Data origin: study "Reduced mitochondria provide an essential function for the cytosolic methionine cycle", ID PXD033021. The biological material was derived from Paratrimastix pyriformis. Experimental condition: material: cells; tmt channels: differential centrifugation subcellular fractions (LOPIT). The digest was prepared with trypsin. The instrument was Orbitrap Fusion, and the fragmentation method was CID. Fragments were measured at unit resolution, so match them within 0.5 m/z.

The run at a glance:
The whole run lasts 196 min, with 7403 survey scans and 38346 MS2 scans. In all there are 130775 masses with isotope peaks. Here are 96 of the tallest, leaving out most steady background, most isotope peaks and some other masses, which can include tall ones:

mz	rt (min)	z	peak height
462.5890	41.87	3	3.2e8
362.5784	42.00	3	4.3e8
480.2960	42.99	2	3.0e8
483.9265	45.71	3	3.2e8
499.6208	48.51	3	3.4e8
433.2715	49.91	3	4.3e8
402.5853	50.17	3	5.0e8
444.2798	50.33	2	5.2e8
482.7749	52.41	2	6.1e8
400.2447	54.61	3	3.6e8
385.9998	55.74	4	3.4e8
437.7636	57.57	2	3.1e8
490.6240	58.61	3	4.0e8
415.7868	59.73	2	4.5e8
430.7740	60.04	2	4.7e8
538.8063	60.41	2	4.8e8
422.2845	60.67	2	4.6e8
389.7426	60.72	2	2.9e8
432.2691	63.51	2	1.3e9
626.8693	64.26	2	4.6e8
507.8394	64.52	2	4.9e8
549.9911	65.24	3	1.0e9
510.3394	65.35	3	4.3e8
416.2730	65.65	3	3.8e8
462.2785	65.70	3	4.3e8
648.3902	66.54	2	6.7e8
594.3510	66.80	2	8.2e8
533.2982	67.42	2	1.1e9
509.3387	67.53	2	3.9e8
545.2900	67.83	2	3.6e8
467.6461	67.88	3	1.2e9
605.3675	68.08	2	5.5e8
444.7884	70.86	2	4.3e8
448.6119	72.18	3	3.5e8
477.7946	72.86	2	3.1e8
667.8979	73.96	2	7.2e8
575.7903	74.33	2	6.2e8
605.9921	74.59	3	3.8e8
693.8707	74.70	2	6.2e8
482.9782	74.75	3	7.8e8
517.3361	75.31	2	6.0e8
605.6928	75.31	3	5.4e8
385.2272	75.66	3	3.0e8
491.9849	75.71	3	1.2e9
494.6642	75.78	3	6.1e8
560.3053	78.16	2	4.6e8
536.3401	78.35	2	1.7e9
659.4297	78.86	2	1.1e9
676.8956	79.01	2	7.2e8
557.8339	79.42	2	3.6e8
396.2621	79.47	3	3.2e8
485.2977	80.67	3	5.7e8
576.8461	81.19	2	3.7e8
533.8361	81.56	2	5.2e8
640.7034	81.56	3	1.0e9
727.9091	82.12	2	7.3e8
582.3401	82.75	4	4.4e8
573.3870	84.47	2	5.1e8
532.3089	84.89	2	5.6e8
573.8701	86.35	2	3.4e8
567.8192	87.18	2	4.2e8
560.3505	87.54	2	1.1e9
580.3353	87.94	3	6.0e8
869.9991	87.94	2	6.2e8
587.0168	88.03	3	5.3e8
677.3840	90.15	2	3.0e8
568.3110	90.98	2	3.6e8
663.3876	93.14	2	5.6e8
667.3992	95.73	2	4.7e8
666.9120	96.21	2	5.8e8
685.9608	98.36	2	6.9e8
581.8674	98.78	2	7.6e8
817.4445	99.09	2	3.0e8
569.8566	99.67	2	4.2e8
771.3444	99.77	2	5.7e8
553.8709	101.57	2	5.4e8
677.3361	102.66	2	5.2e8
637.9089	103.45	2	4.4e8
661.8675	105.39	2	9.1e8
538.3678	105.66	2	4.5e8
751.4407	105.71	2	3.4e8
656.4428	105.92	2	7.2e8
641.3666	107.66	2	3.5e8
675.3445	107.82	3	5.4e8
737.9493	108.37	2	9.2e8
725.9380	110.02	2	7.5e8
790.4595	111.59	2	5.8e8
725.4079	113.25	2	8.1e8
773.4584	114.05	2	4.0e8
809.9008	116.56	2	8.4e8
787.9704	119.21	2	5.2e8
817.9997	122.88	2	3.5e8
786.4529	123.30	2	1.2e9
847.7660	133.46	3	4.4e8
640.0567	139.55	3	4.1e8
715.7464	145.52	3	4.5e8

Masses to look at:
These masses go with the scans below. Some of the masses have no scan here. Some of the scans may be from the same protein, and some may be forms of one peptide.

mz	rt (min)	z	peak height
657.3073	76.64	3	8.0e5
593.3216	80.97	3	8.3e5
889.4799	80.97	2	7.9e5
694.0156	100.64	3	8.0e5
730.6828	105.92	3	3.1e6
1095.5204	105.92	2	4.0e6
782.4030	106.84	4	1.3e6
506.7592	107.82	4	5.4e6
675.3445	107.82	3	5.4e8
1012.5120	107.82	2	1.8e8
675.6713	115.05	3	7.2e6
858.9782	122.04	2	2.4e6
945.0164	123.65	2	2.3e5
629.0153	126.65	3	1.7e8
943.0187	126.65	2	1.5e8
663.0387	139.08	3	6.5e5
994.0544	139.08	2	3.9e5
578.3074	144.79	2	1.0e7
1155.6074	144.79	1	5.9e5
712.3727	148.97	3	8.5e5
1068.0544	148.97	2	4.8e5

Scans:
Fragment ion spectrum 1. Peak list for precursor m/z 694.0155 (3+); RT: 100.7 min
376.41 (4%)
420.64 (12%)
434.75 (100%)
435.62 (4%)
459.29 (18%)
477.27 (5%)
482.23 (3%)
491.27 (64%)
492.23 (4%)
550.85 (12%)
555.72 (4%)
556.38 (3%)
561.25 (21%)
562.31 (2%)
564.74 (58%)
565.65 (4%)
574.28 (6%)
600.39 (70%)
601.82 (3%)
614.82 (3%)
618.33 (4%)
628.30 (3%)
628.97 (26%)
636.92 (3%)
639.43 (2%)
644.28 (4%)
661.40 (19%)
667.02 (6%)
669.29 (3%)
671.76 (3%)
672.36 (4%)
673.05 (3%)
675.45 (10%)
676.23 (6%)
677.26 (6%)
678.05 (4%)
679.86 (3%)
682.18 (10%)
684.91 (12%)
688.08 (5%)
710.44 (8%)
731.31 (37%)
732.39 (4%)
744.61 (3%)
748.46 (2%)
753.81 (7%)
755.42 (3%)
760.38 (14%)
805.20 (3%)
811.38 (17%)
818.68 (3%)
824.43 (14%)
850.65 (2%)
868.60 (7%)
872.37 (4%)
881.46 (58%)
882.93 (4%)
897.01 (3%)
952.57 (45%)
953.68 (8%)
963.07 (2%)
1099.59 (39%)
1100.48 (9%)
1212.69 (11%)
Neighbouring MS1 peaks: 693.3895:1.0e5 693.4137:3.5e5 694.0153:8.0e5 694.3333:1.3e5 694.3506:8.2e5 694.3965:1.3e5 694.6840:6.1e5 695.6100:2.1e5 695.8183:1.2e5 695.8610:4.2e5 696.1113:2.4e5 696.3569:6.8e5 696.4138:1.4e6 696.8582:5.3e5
Identified fragments: b6(2+) (434.75), b9(2+) or b4-18 (600.39), b7(2+) (491.27), b8(2+) (564.74), y8 (881.46), y9 (952.57), y10 (1099.59), b5 (731.31), b10(2+) (628.97), b3 (561.25), y6 (661.40), y4 (459.29), b13(2+) (811.38), y7 (824.43), y14(2+) (760.38), y11 (1212.69), y12(2+) (675.45), y10 M+1 (1100.48), b11(2+) (710.44), b6 (868.60), y5 (574.28), b4 (618.33), b5 M+1 (732.39), b15(2+) (897.01), b3 M+1 (562.31)
Top candidate: (tmt)-SEDGLHLFAGYSDGNIR, 0.99
From: Guanine nucleotide-binding protein (PAPYR_234, A0ABQ8UVT2)

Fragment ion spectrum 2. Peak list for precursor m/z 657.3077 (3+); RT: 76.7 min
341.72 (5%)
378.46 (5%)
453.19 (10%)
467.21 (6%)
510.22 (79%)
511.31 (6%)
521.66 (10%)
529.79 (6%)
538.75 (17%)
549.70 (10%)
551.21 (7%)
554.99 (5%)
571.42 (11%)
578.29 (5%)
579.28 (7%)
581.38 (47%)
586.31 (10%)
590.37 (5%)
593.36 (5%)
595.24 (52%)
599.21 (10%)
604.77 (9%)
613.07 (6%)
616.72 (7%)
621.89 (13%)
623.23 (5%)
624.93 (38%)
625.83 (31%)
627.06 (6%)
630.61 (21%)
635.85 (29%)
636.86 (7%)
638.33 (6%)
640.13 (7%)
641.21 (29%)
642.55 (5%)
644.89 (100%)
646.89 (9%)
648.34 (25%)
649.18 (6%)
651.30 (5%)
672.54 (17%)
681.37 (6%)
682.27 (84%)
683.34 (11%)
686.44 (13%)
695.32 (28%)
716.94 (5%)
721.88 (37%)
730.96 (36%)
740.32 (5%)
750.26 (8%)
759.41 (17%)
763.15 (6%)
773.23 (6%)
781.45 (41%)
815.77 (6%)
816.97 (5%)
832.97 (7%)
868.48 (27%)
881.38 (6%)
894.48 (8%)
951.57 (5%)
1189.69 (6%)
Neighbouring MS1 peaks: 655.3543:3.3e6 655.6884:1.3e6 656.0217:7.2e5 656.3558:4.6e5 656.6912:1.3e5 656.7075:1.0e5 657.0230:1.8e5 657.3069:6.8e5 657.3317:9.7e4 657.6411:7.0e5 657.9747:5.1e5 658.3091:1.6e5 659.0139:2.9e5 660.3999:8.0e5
Identified fragments: b11(2+) (644.89), y6 (682.27), y4 (510.22), b10(2+) (595.24), y5 (581.38), y7 (781.45), b13-18(2+) (721.88), b13(2+) (730.96), y11(2+) or b11-18(2+) (635.85), b12(2+) (695.32), y15(2+) (868.48), b14(2+) (759.41), b9(2+) (538.75), b12-18(2+) (686.44), y3 (453.19), b10-18(2+) (586.31), b14-18(2+) (750.26), y8 (894.48), b9-18(2+) (529.79), y4 M+1 (511.31), y10(2+) (578.29)
Top candidate: FSPRPDDTC(cam)LVTAGYDR, 0.99
From: Guanine nucleotide-binding protein (PAPYR_234, A0ABQ8UVT2)

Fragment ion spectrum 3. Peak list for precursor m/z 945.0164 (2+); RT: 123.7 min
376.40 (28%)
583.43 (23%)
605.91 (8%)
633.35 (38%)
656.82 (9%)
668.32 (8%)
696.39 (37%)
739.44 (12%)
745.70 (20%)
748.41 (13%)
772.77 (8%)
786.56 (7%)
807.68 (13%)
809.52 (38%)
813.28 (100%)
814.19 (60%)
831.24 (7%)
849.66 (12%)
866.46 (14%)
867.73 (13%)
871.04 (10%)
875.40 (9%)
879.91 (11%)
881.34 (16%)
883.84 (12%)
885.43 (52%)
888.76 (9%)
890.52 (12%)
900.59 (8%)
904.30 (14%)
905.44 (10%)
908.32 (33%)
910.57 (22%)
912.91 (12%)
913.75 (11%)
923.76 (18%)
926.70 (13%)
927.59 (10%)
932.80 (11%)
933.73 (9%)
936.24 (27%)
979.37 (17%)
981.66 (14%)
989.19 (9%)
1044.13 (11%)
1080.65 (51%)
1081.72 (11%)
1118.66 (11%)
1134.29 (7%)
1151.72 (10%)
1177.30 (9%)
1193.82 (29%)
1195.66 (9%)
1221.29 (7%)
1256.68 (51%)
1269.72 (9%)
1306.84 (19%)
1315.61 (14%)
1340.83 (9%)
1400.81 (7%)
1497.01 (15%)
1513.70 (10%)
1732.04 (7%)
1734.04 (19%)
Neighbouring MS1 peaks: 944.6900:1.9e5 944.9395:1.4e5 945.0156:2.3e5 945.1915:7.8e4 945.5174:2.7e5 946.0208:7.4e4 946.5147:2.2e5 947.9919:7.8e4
Identified fragments: b8 (1256.68), y8 (1080.65), b4 (809.52), y4 (633.35), b3 (696.39), y6 (908.32), y9 (1193.82), y1 (376.40), precursor-18(2+) (936.24), b2 (583.43), b5 (910.57), y10 (1306.84), y7 (979.37), y11 (1497.01), b6 (981.66), y5 (748.41), y6-18 (890.52), y8 M+1 (1081.72), b11 (1513.70), a3 (668.32), b10 (1400.81)
Top candidate: (tmt)-YW(kyn)LITAC(cam)DSGIK(tmt), 0.90
From: Guanine nucleotide-binding protein (PAPYR_234, A0ABQ8UVT2)

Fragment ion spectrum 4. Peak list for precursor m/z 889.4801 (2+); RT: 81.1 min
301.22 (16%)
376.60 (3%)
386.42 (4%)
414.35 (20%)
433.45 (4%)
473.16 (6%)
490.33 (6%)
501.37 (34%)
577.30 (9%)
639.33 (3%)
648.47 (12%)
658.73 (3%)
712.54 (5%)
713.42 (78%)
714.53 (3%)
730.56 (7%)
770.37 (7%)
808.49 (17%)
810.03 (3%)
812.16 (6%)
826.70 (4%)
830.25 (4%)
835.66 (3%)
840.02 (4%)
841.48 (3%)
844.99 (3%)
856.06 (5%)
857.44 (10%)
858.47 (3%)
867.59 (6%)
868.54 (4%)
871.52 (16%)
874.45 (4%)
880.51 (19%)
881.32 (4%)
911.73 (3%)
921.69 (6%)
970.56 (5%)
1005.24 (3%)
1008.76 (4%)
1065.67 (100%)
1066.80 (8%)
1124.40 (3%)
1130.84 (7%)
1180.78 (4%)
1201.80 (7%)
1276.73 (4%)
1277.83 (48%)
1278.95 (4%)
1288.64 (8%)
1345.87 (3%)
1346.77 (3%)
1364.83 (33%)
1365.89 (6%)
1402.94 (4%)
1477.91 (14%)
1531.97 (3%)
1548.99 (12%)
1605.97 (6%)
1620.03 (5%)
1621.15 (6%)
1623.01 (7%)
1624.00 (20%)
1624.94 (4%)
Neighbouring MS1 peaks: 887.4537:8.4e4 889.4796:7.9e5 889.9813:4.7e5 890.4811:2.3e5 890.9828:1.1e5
Identified fragments: y9 (1065.67), b5 (713.42), y11 (1277.83), b3 (501.37), y12 (1364.83), b2 (414.35), precursor-18(2+) (880.51), y6 (808.49), b1 (301.22), y13 (1477.91), y5 (648.47), b7 (857.44), y4 (577.30), y9 M+1 (1066.80), b11 (1288.64), b10 (1201.80), b6 (770.37), b9 (1130.84), y7 (921.69), y3 (490.33), y12 M+1 (1365.89), b8 (970.56), y8 (1008.76), y10 (1180.78), b13 (1402.94), a2 (386.42), y11 M+1 (1278.95), y2 (433.45), y12-18 (1346.77), b5 M+1 (714.53), b12 (1345.87), b7 M+1 (858.47)
Top candidate: (tmt)-AISPDGSLC(cam)ASGGK(tmt), 0.99
From: Guanine nucleotide-binding protein (PAPYR_234, A0ABQ8UVT2)

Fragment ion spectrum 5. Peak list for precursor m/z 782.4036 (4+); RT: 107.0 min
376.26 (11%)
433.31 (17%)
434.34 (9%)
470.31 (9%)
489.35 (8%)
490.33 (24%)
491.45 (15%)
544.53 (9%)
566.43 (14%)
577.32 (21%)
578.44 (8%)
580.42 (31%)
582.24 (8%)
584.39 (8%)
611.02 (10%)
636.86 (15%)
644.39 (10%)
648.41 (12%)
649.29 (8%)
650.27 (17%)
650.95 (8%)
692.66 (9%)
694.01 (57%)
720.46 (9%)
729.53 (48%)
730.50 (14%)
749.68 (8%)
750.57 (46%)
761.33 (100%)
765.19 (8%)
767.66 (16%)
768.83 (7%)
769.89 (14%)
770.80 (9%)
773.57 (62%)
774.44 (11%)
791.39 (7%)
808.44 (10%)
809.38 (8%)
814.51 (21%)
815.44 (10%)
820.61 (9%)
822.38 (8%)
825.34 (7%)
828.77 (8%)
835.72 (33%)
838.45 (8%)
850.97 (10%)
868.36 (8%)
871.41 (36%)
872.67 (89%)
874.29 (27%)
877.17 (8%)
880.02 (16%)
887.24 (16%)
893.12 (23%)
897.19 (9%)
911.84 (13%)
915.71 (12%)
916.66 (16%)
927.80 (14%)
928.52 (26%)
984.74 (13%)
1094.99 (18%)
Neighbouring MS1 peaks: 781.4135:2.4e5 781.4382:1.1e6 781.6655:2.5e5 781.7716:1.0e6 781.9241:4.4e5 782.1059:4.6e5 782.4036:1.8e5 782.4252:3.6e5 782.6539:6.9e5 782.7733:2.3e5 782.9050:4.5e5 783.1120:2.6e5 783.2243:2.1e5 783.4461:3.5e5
Against scan 4, the neutral mass is about 1348.64 Da heavier. Shared peaks include scan 4's y2, y3, y4, y5 and y6.
Identified fragments: b11(2+) or y12(2+) (694.01), b12(2+) (729.53), y13(2+) (750.57), y15(2+) (835.72), b9(2+) (580.42), y3 (490.33), b14(2+) (814.51), y4 (577.32), y2 (433.31), b10(2+) (636.86), y18(2+) (984.74), y5 (648.41), y1 (376.26), y6 (808.44), b4 (644.39), b7(2+) (470.31), y4 M+1 (578.44), b6 (838.45), y23(3+) (828.77), y6-17 (791.39)
Top candidate: (tmt)-TALEGHTGYINAVAISPDGSLC(cam)ASGGK(tmt) plus a sodium ion in place of a proton (+21.982 Da), site not determined, 0.90
From: Guanine nucleotide-binding protein (PAPYR_234, A0ABQ8UVT2)

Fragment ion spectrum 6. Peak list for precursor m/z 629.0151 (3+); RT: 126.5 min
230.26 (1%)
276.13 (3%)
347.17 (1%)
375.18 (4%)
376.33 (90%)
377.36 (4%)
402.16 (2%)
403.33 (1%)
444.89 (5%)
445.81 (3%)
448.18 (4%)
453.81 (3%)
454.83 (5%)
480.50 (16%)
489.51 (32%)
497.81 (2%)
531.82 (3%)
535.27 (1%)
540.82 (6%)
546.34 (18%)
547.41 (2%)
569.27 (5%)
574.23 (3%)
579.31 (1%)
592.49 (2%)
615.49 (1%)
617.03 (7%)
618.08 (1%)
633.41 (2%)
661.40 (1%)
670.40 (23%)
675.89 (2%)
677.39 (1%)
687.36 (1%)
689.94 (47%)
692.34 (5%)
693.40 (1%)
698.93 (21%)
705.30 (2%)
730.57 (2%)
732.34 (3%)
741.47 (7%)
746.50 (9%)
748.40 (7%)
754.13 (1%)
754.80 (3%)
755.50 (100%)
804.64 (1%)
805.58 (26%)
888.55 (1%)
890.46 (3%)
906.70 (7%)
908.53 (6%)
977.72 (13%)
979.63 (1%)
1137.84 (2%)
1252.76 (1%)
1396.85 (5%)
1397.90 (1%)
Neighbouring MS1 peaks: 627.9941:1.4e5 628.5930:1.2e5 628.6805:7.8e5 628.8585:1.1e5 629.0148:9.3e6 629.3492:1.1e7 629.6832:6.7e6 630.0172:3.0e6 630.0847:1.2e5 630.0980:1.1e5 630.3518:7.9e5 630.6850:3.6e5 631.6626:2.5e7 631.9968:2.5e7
Compared with scan 3, the neutral mass is about 3.99 Da lighter. Recurring here: that scan's y1, y5, y6 and y7. Shifted by that mass: scan 3's b3 to 692.34, b4 to 805.58, b5 to 906.70, b6 to 977.72, b8 to 1252.76.
Identified fragments: b11(2+) (755.50), y1 (376.33), b10-18(2+) (689.94), y2 or b6(2+) (489.51), b4 (805.58), b9(2+) (670.40), b10(2+) (698.93), y3 (546.34), b6-18(2+) (480.50), b6 (977.72), b11-18(2+) (746.50), b5 (906.70), y5 (748.40), y8(2+) (540.82), y6 (908.53), b3 (692.34), b7(2+) (569.27), b10 (1396.85), y6(2+) (454.83), y1 M+1 (377.36), y6-18 (890.46), y8-18(2+) (531.82), b7 (1137.84), y5-18 (730.57), y3 M+1 (547.41), y7 (979.63), b10 M+1 (1397.90), b8 (1252.76), b3 M+1 (693.40)
Top candidate: (tmt)-YWLITAC(cam)DSGIK(tmt), 0.99
From: Guanine nucleotide-binding protein (PAPYR_234, A0ABQ8UVT2)

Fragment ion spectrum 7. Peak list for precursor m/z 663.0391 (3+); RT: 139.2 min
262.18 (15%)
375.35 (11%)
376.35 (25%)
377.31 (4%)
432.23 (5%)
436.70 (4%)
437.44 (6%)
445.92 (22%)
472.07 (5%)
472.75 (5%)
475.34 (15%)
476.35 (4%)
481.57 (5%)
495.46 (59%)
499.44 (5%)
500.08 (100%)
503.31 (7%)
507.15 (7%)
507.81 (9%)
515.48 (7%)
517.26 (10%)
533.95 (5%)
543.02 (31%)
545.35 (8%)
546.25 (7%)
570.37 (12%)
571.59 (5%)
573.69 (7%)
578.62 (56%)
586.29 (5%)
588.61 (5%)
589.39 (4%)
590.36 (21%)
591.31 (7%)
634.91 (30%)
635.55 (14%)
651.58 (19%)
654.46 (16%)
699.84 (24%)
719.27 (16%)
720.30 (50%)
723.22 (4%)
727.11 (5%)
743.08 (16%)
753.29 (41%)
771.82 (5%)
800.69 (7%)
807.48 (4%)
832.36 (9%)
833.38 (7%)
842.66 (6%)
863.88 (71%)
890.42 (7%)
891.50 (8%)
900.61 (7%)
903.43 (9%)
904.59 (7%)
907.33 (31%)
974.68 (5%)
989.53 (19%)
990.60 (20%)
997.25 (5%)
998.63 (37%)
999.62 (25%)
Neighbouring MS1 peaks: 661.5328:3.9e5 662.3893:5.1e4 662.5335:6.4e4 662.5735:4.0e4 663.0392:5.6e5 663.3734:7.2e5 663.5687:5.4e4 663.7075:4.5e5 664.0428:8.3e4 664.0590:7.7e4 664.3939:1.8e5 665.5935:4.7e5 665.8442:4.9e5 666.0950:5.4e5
Identified fragments: b16(2+) (863.88), b11(2+) (578.62), b17(2+) (907.33), b10(2+) (543.02), b12(2+) (634.91), b13(2+) (699.84), y5 (590.36), y6 (719.27), b14(2+) (743.08), y2 (262.18), b4 (570.37), y3 (375.35), y7 (832.36), y8 (903.43), y4 (503.31), y5 M+1 (591.31), b8 (900.61), y9 (974.68)
Top candidate: (tmt)-AVGLSAGDLAAIESQLSR, 0.90
From: Uncharacterized protein (PAPYR_7467, A0ABQ8UD13)

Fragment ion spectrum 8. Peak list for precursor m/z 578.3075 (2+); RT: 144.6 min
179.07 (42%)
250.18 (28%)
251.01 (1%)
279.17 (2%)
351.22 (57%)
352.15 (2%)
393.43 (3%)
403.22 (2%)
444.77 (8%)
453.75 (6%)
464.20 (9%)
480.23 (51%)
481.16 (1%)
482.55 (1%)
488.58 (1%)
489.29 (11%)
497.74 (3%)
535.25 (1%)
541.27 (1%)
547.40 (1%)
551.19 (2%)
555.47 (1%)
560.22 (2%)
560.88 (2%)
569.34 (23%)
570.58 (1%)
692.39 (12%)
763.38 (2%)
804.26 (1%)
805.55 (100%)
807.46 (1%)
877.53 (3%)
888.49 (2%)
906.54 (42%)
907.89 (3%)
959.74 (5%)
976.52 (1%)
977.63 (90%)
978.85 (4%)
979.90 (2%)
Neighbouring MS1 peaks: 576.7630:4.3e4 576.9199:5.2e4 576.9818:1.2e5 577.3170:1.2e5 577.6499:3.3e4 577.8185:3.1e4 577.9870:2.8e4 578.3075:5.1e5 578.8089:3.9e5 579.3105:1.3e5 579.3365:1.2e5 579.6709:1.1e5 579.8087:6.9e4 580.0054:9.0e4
Against scan 6, the neutral mass is about 729.42 Da lighter. Shared peaks include scan 6's b3, b4, b5 and b6. Moved by the same mass: that scan's y6 to 179.07 (y1 here), y7 to 250.18 (y2 here).
Identified fragments: b4 (805.55), b6 (977.63), y3 (351.22), b5 (906.54), y1 (179.07), y2 (250.18), precursor-18(2+) (569.34), b3 (692.39), y4 (464.20), b6-18 (959.74), b1 (393.43), y3 M+1 (352.15)
Top candidate: (tmt)-YWLITAC(cam), 0.98
From: Guanine nucleotide-binding protein (PAPYR_234, A0ABQ8UVT2)

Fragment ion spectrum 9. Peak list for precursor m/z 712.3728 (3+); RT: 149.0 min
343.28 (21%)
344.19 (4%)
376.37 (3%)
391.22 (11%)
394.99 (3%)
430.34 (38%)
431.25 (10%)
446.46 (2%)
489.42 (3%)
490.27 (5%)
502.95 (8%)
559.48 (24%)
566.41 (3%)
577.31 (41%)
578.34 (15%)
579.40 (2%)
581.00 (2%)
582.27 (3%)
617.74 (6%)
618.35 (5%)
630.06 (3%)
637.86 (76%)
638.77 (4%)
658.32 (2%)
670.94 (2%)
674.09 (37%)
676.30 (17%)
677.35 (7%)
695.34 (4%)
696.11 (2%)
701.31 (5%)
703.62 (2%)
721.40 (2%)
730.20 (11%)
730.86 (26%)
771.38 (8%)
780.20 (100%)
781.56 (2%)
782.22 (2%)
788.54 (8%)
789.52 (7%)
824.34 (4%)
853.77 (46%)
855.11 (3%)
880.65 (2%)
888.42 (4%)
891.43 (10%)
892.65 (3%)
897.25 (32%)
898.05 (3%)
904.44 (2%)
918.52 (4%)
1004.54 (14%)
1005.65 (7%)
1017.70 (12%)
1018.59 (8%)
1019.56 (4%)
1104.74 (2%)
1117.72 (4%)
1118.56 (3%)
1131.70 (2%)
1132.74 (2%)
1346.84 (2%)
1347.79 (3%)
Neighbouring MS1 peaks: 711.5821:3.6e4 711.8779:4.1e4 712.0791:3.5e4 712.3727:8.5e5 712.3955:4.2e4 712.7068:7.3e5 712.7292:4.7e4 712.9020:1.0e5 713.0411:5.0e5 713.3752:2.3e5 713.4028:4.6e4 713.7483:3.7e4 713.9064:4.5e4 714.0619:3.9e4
Identified fragments: b12(2+) (780.20), b13(2+) (853.77), y5 (577.31), y4 (430.34), b10(2+) (674.09), b14(2+) (897.25), b11(2+) (730.86), b8(2+) or b3 (559.48), y3 (343.28), y6 (676.30), y5 M+1 (578.34), b7 (1004.54), b6 (891.43), y4 M+1 (431.25), b7(2+) (502.95), y6 M+1 (677.35), b7 M+1 (1005.65), b4-18 (701.31), b8 (1117.72), b8 M+1 (1118.56), y10(2+) (566.41), b10 (1346.84), y10 (1131.70), y8 (904.44)
Top candidate: (tmt)-TLDC(cam)GDIINDLVFSPAR, 0.99
From: Guanine nucleotide-binding protein (PAPYR_234, A0ABQ8UVT2)

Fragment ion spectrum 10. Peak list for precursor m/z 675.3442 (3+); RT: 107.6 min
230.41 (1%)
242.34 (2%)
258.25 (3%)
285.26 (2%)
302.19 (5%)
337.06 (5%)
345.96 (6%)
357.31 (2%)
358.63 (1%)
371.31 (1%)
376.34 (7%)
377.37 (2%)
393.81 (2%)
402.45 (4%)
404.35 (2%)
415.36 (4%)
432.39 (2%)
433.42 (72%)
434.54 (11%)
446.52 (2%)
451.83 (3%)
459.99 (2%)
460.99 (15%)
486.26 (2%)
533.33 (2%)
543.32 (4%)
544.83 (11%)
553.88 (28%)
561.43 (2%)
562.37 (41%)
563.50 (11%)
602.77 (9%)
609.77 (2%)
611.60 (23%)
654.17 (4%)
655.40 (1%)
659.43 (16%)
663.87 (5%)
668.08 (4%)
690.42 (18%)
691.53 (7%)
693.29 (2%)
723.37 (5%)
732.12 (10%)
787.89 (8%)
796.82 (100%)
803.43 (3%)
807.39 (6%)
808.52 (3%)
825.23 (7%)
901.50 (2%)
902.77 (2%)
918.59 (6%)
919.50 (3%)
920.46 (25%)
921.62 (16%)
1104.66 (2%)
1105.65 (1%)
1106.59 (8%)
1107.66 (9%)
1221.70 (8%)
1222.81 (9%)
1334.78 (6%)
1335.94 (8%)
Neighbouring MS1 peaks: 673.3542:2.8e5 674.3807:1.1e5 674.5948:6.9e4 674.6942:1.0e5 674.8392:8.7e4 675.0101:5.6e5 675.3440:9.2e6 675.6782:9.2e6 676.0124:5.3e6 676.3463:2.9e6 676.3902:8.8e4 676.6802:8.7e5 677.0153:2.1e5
Identified fragments: b11(2+) (796.82), y2 (433.42), y3 (562.37), b7(2+) (553.88), b6 (920.46), b8(2+) (611.60), y4 (690.42), b6 M+1 (921.62), b6(2+) (460.99), y2 M+1 (434.54), y3 M+1 (563.50), b7-18(2+) (544.83), b10(2+) (732.12), b8-18(2+) or b8-17(2+) (602.77), b7 (1106.59), b8 (1221.70), y1 (376.34), y4 M+1 (691.53), b5 (807.39), y6 (918.59), y4(2+) (345.96), b9 (1334.78), y5(2+) (402.45), b9(2+) (668.08), y2-18 (415.36), y6 M+1 (919.50), y5 (803.43), b5 M+1 (808.52), y6-17 (901.50), y6(2+) (459.99), b4 (693.29), y1 M+1 (377.37), y7 (1104.66), b3 (533.33), y7 M+1 (1105.65)
Top candidate: (tmt)-DTSC(cam)NLWDLQEGK(tmt), 0.99
From: Guanine nucleotide-binding protein (PAPYR_234, A0ABQ8UVT2)

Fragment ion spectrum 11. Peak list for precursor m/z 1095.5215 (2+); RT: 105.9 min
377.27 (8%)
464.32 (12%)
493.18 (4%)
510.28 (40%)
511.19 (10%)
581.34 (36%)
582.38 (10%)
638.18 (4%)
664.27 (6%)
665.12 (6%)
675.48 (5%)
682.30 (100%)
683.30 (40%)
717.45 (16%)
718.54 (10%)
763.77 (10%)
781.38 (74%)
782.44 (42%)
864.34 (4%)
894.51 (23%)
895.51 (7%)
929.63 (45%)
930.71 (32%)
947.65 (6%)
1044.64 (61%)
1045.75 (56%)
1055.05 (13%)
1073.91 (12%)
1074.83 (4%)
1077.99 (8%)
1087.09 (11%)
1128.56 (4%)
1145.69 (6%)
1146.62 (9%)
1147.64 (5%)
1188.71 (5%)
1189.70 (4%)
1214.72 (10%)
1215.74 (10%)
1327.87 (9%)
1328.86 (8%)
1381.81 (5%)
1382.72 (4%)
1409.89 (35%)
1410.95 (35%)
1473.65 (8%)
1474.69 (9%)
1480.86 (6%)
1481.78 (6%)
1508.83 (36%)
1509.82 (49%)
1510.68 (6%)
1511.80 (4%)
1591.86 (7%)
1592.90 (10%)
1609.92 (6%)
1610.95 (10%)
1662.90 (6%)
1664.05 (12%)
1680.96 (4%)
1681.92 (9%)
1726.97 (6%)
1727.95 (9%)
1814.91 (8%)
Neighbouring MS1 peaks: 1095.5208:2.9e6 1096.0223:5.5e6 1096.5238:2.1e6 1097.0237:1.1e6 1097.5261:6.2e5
Relative to scan 2, this peptide measures about 220.13 Da heavier. The peaks in common include that scan's y4, y5, y6, y7 and y8.
Identified fragments: y6 (682.30), y7 (781.38), b7 (1044.64), b6 (929.63), y7 M+1 (782.44), y6 M+1 (683.30), y4 (510.28), b11 (1508.83), y5 (581.34), b10 M+1 (1410.95), b10 (1409.89), b6 M+1 (930.71), y8 (894.51), b4 (717.45), b2 (464.32), b12-17 (1592.90), y4 M+1 (511.19), b4 M+1 (718.54), y5 M+1 (582.38), y13 M+1 (1474.69), y10 (1146.62), b1 (377.27), y13 (1473.65), y8 M+1 (895.51), b12-18 (1591.86), b13-18 (1662.90), b8 (1145.69), y6-18 (664.27), a11 (1480.86), b12 (1609.92), y15 (1726.97), a10 (1381.81), y10 M+1 (1147.64), b13 (1680.96), y4-17 (493.18)
Top candidate: (tmt)-FSPRPDDTC(triox)LVTAGYDR, 0.90
From: Guanine nucleotide-binding protein (PAPYR_234, A0ABQ8UVT2)

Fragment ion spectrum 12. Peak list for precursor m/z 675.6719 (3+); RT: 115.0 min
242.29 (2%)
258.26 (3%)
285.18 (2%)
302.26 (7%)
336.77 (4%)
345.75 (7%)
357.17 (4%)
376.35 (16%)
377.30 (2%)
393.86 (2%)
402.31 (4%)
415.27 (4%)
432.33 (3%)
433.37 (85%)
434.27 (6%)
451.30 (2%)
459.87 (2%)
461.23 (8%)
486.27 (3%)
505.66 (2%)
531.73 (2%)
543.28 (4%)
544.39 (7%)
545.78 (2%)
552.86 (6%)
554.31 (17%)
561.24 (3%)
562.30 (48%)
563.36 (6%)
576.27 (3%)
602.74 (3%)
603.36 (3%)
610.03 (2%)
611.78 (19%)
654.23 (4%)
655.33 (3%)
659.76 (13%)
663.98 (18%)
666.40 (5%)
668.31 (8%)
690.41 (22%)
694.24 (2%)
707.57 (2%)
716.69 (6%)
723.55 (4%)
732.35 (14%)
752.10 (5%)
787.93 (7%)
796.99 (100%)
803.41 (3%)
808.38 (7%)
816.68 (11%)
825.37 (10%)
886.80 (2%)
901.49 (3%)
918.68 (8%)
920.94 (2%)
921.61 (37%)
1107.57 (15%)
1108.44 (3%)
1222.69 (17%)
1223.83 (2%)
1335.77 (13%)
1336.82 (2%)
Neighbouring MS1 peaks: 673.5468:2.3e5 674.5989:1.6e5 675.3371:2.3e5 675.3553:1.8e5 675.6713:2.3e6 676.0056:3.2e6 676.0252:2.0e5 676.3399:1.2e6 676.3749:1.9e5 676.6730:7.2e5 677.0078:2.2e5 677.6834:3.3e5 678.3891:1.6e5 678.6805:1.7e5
Compared with scan 10, this peptide measures about 0.98 Da heavier. The peaks in common include scan 10's y2, y3, y4, y4(2+), y5, y5(2+), y6 and y6(2+).
Identified fragments: b11(2+) (796.99), y2 (433.37), y3 (562.30), b6 (921.61), y4 (690.41), b8(2+) (611.78), b7(2+) (554.31), b8 (1222.69), y1 (376.35), b7 (1107.57), b10(2+) (732.35), b9 (1335.77), b12-18(2+) (816.68), b12(2+) (825.37), y6 (918.68), b5 (808.38), y4(2+) (345.75), y3 M+1 (563.36), y2 M+1 (434.27), y7(2+) (552.86), y5(2+) (402.31), y5 (803.41), b7 M+1 (1108.44), y6(2+) (459.87), b8 M+1 (1223.83), b9 M+1 (1336.82), y1 M+1 (377.30)
Top candidate: (tmt)-DTSC(cam)N(deam)LWDLQEGK(tmt), 0.60; or another sequence or form, 0.40
From: Guanine nucleotide-binding protein (PAPYR_234, A0ABQ8UVT2), if the peptide is right

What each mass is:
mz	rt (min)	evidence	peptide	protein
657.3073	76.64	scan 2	FSPRPDDTC(cam)LVTAGYDR	Guanine nucleotide-binding protein (A0ABQ8UVT2)
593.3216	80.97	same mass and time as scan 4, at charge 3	(tmt)-AISPDGSLC(cam)ASGGK(tmt)	Guanine nucleotide-binding protein (A0ABQ8UVT2)
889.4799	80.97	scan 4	(tmt)-AISPDGSLC(cam)ASGGK(tmt)	Guanine nucleotide-binding protein (A0ABQ8UVT2)
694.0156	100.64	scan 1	(tmt)-SEDGLHLFAGYSDGNIR	Guanine nucleotide-binding protein (A0ABQ8UVT2)
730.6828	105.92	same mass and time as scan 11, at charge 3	(tmt)-FSPRPDDTC(triox)LVTAGYDR	Guanine nucleotide-binding protein (A0ABQ8UVT2)
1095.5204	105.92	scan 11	(tmt)-FSPRPDDTC(triox)LVTAGYDR	Guanine nucleotide-binding protein (A0ABQ8UVT2)
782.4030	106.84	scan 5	(tmt)-TALEGHTGYINAVAISPDGSLC(cam)ASGGK(tmt) + a sodium ion in place of a proton (+21.982 Da) (site open)	Guanine nucleotide-binding protein (A0ABQ8UVT2)
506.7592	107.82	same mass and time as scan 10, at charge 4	(tmt)-DTSC(cam)NLWDLQEGK(tmt)	Guanine nucleotide-binding protein (A0ABQ8UVT2)
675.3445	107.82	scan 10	(tmt)-DTSC(cam)NLWDLQEGK(tmt)	Guanine nucleotide-binding protein (A0ABQ8UVT2)
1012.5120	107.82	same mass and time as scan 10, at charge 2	(tmt)-DTSC(cam)NLWDLQEGK(tmt)	Guanine nucleotide-binding protein (A0ABQ8UVT2)
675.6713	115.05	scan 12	(tmt)-DTSC(cam)N(deam)LWDLQEGK(tmt) (uncertain)	Guanine nucleotide-binding protein (A0ABQ8UVT2), if the peptide is right
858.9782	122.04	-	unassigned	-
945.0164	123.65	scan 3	(tmt)-YW(kyn)LITAC(cam)DSGIK(tmt)	Guanine nucleotide-binding protein (A0ABQ8UVT2)
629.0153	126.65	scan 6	(tmt)-YWLITAC(cam)DSGIK(tmt)	Guanine nucleotide-binding protein (A0ABQ8UVT2)
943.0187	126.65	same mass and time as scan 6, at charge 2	(tmt)-YWLITAC(cam)DSGIK(tmt)	Guanine nucleotide-binding protein (A0ABQ8UVT2)
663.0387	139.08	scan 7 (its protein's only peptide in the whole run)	(tmt)-AVGLSAGDLAAIESQLSR	Uncharacterized protein (A0ABQ8UD13) (rests on one peptide)
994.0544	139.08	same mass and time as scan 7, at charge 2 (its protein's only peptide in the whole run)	(tmt)-AVGLSAGDLAAIESQLSR	Uncharacterized protein (A0ABQ8UD13) (rests on one peptide)
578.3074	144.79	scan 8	(tmt)-YWLITAC(cam)	Guanine nucleotide-binding protein (A0ABQ8UVT2)
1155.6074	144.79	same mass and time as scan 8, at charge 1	(tmt)-YWLITAC(cam)	Guanine nucleotide-binding protein (A0ABQ8UVT2)
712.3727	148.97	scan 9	(tmt)-TLDC(cam)GDIINDLVFSPAR	Guanine nucleotide-binding protein (A0ABQ8UVT2)
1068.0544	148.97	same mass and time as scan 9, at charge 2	(tmt)-TLDC(cam)GDIINDLVFSPAR	Guanine nucleotide-binding protein (A0ABQ8UVT2)

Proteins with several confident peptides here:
- Scans 1, 2, 3, 4, 5, 6, 8, 9, 10 and 11: 8 peptides of Guanine nucleotide-binding protein (PAPYR_234, A0ABQ8UVT2). These scans cover residues 160-176, 190-229, 233-261 and 298-314 of its 321 residues. Scan 12 may belong here too.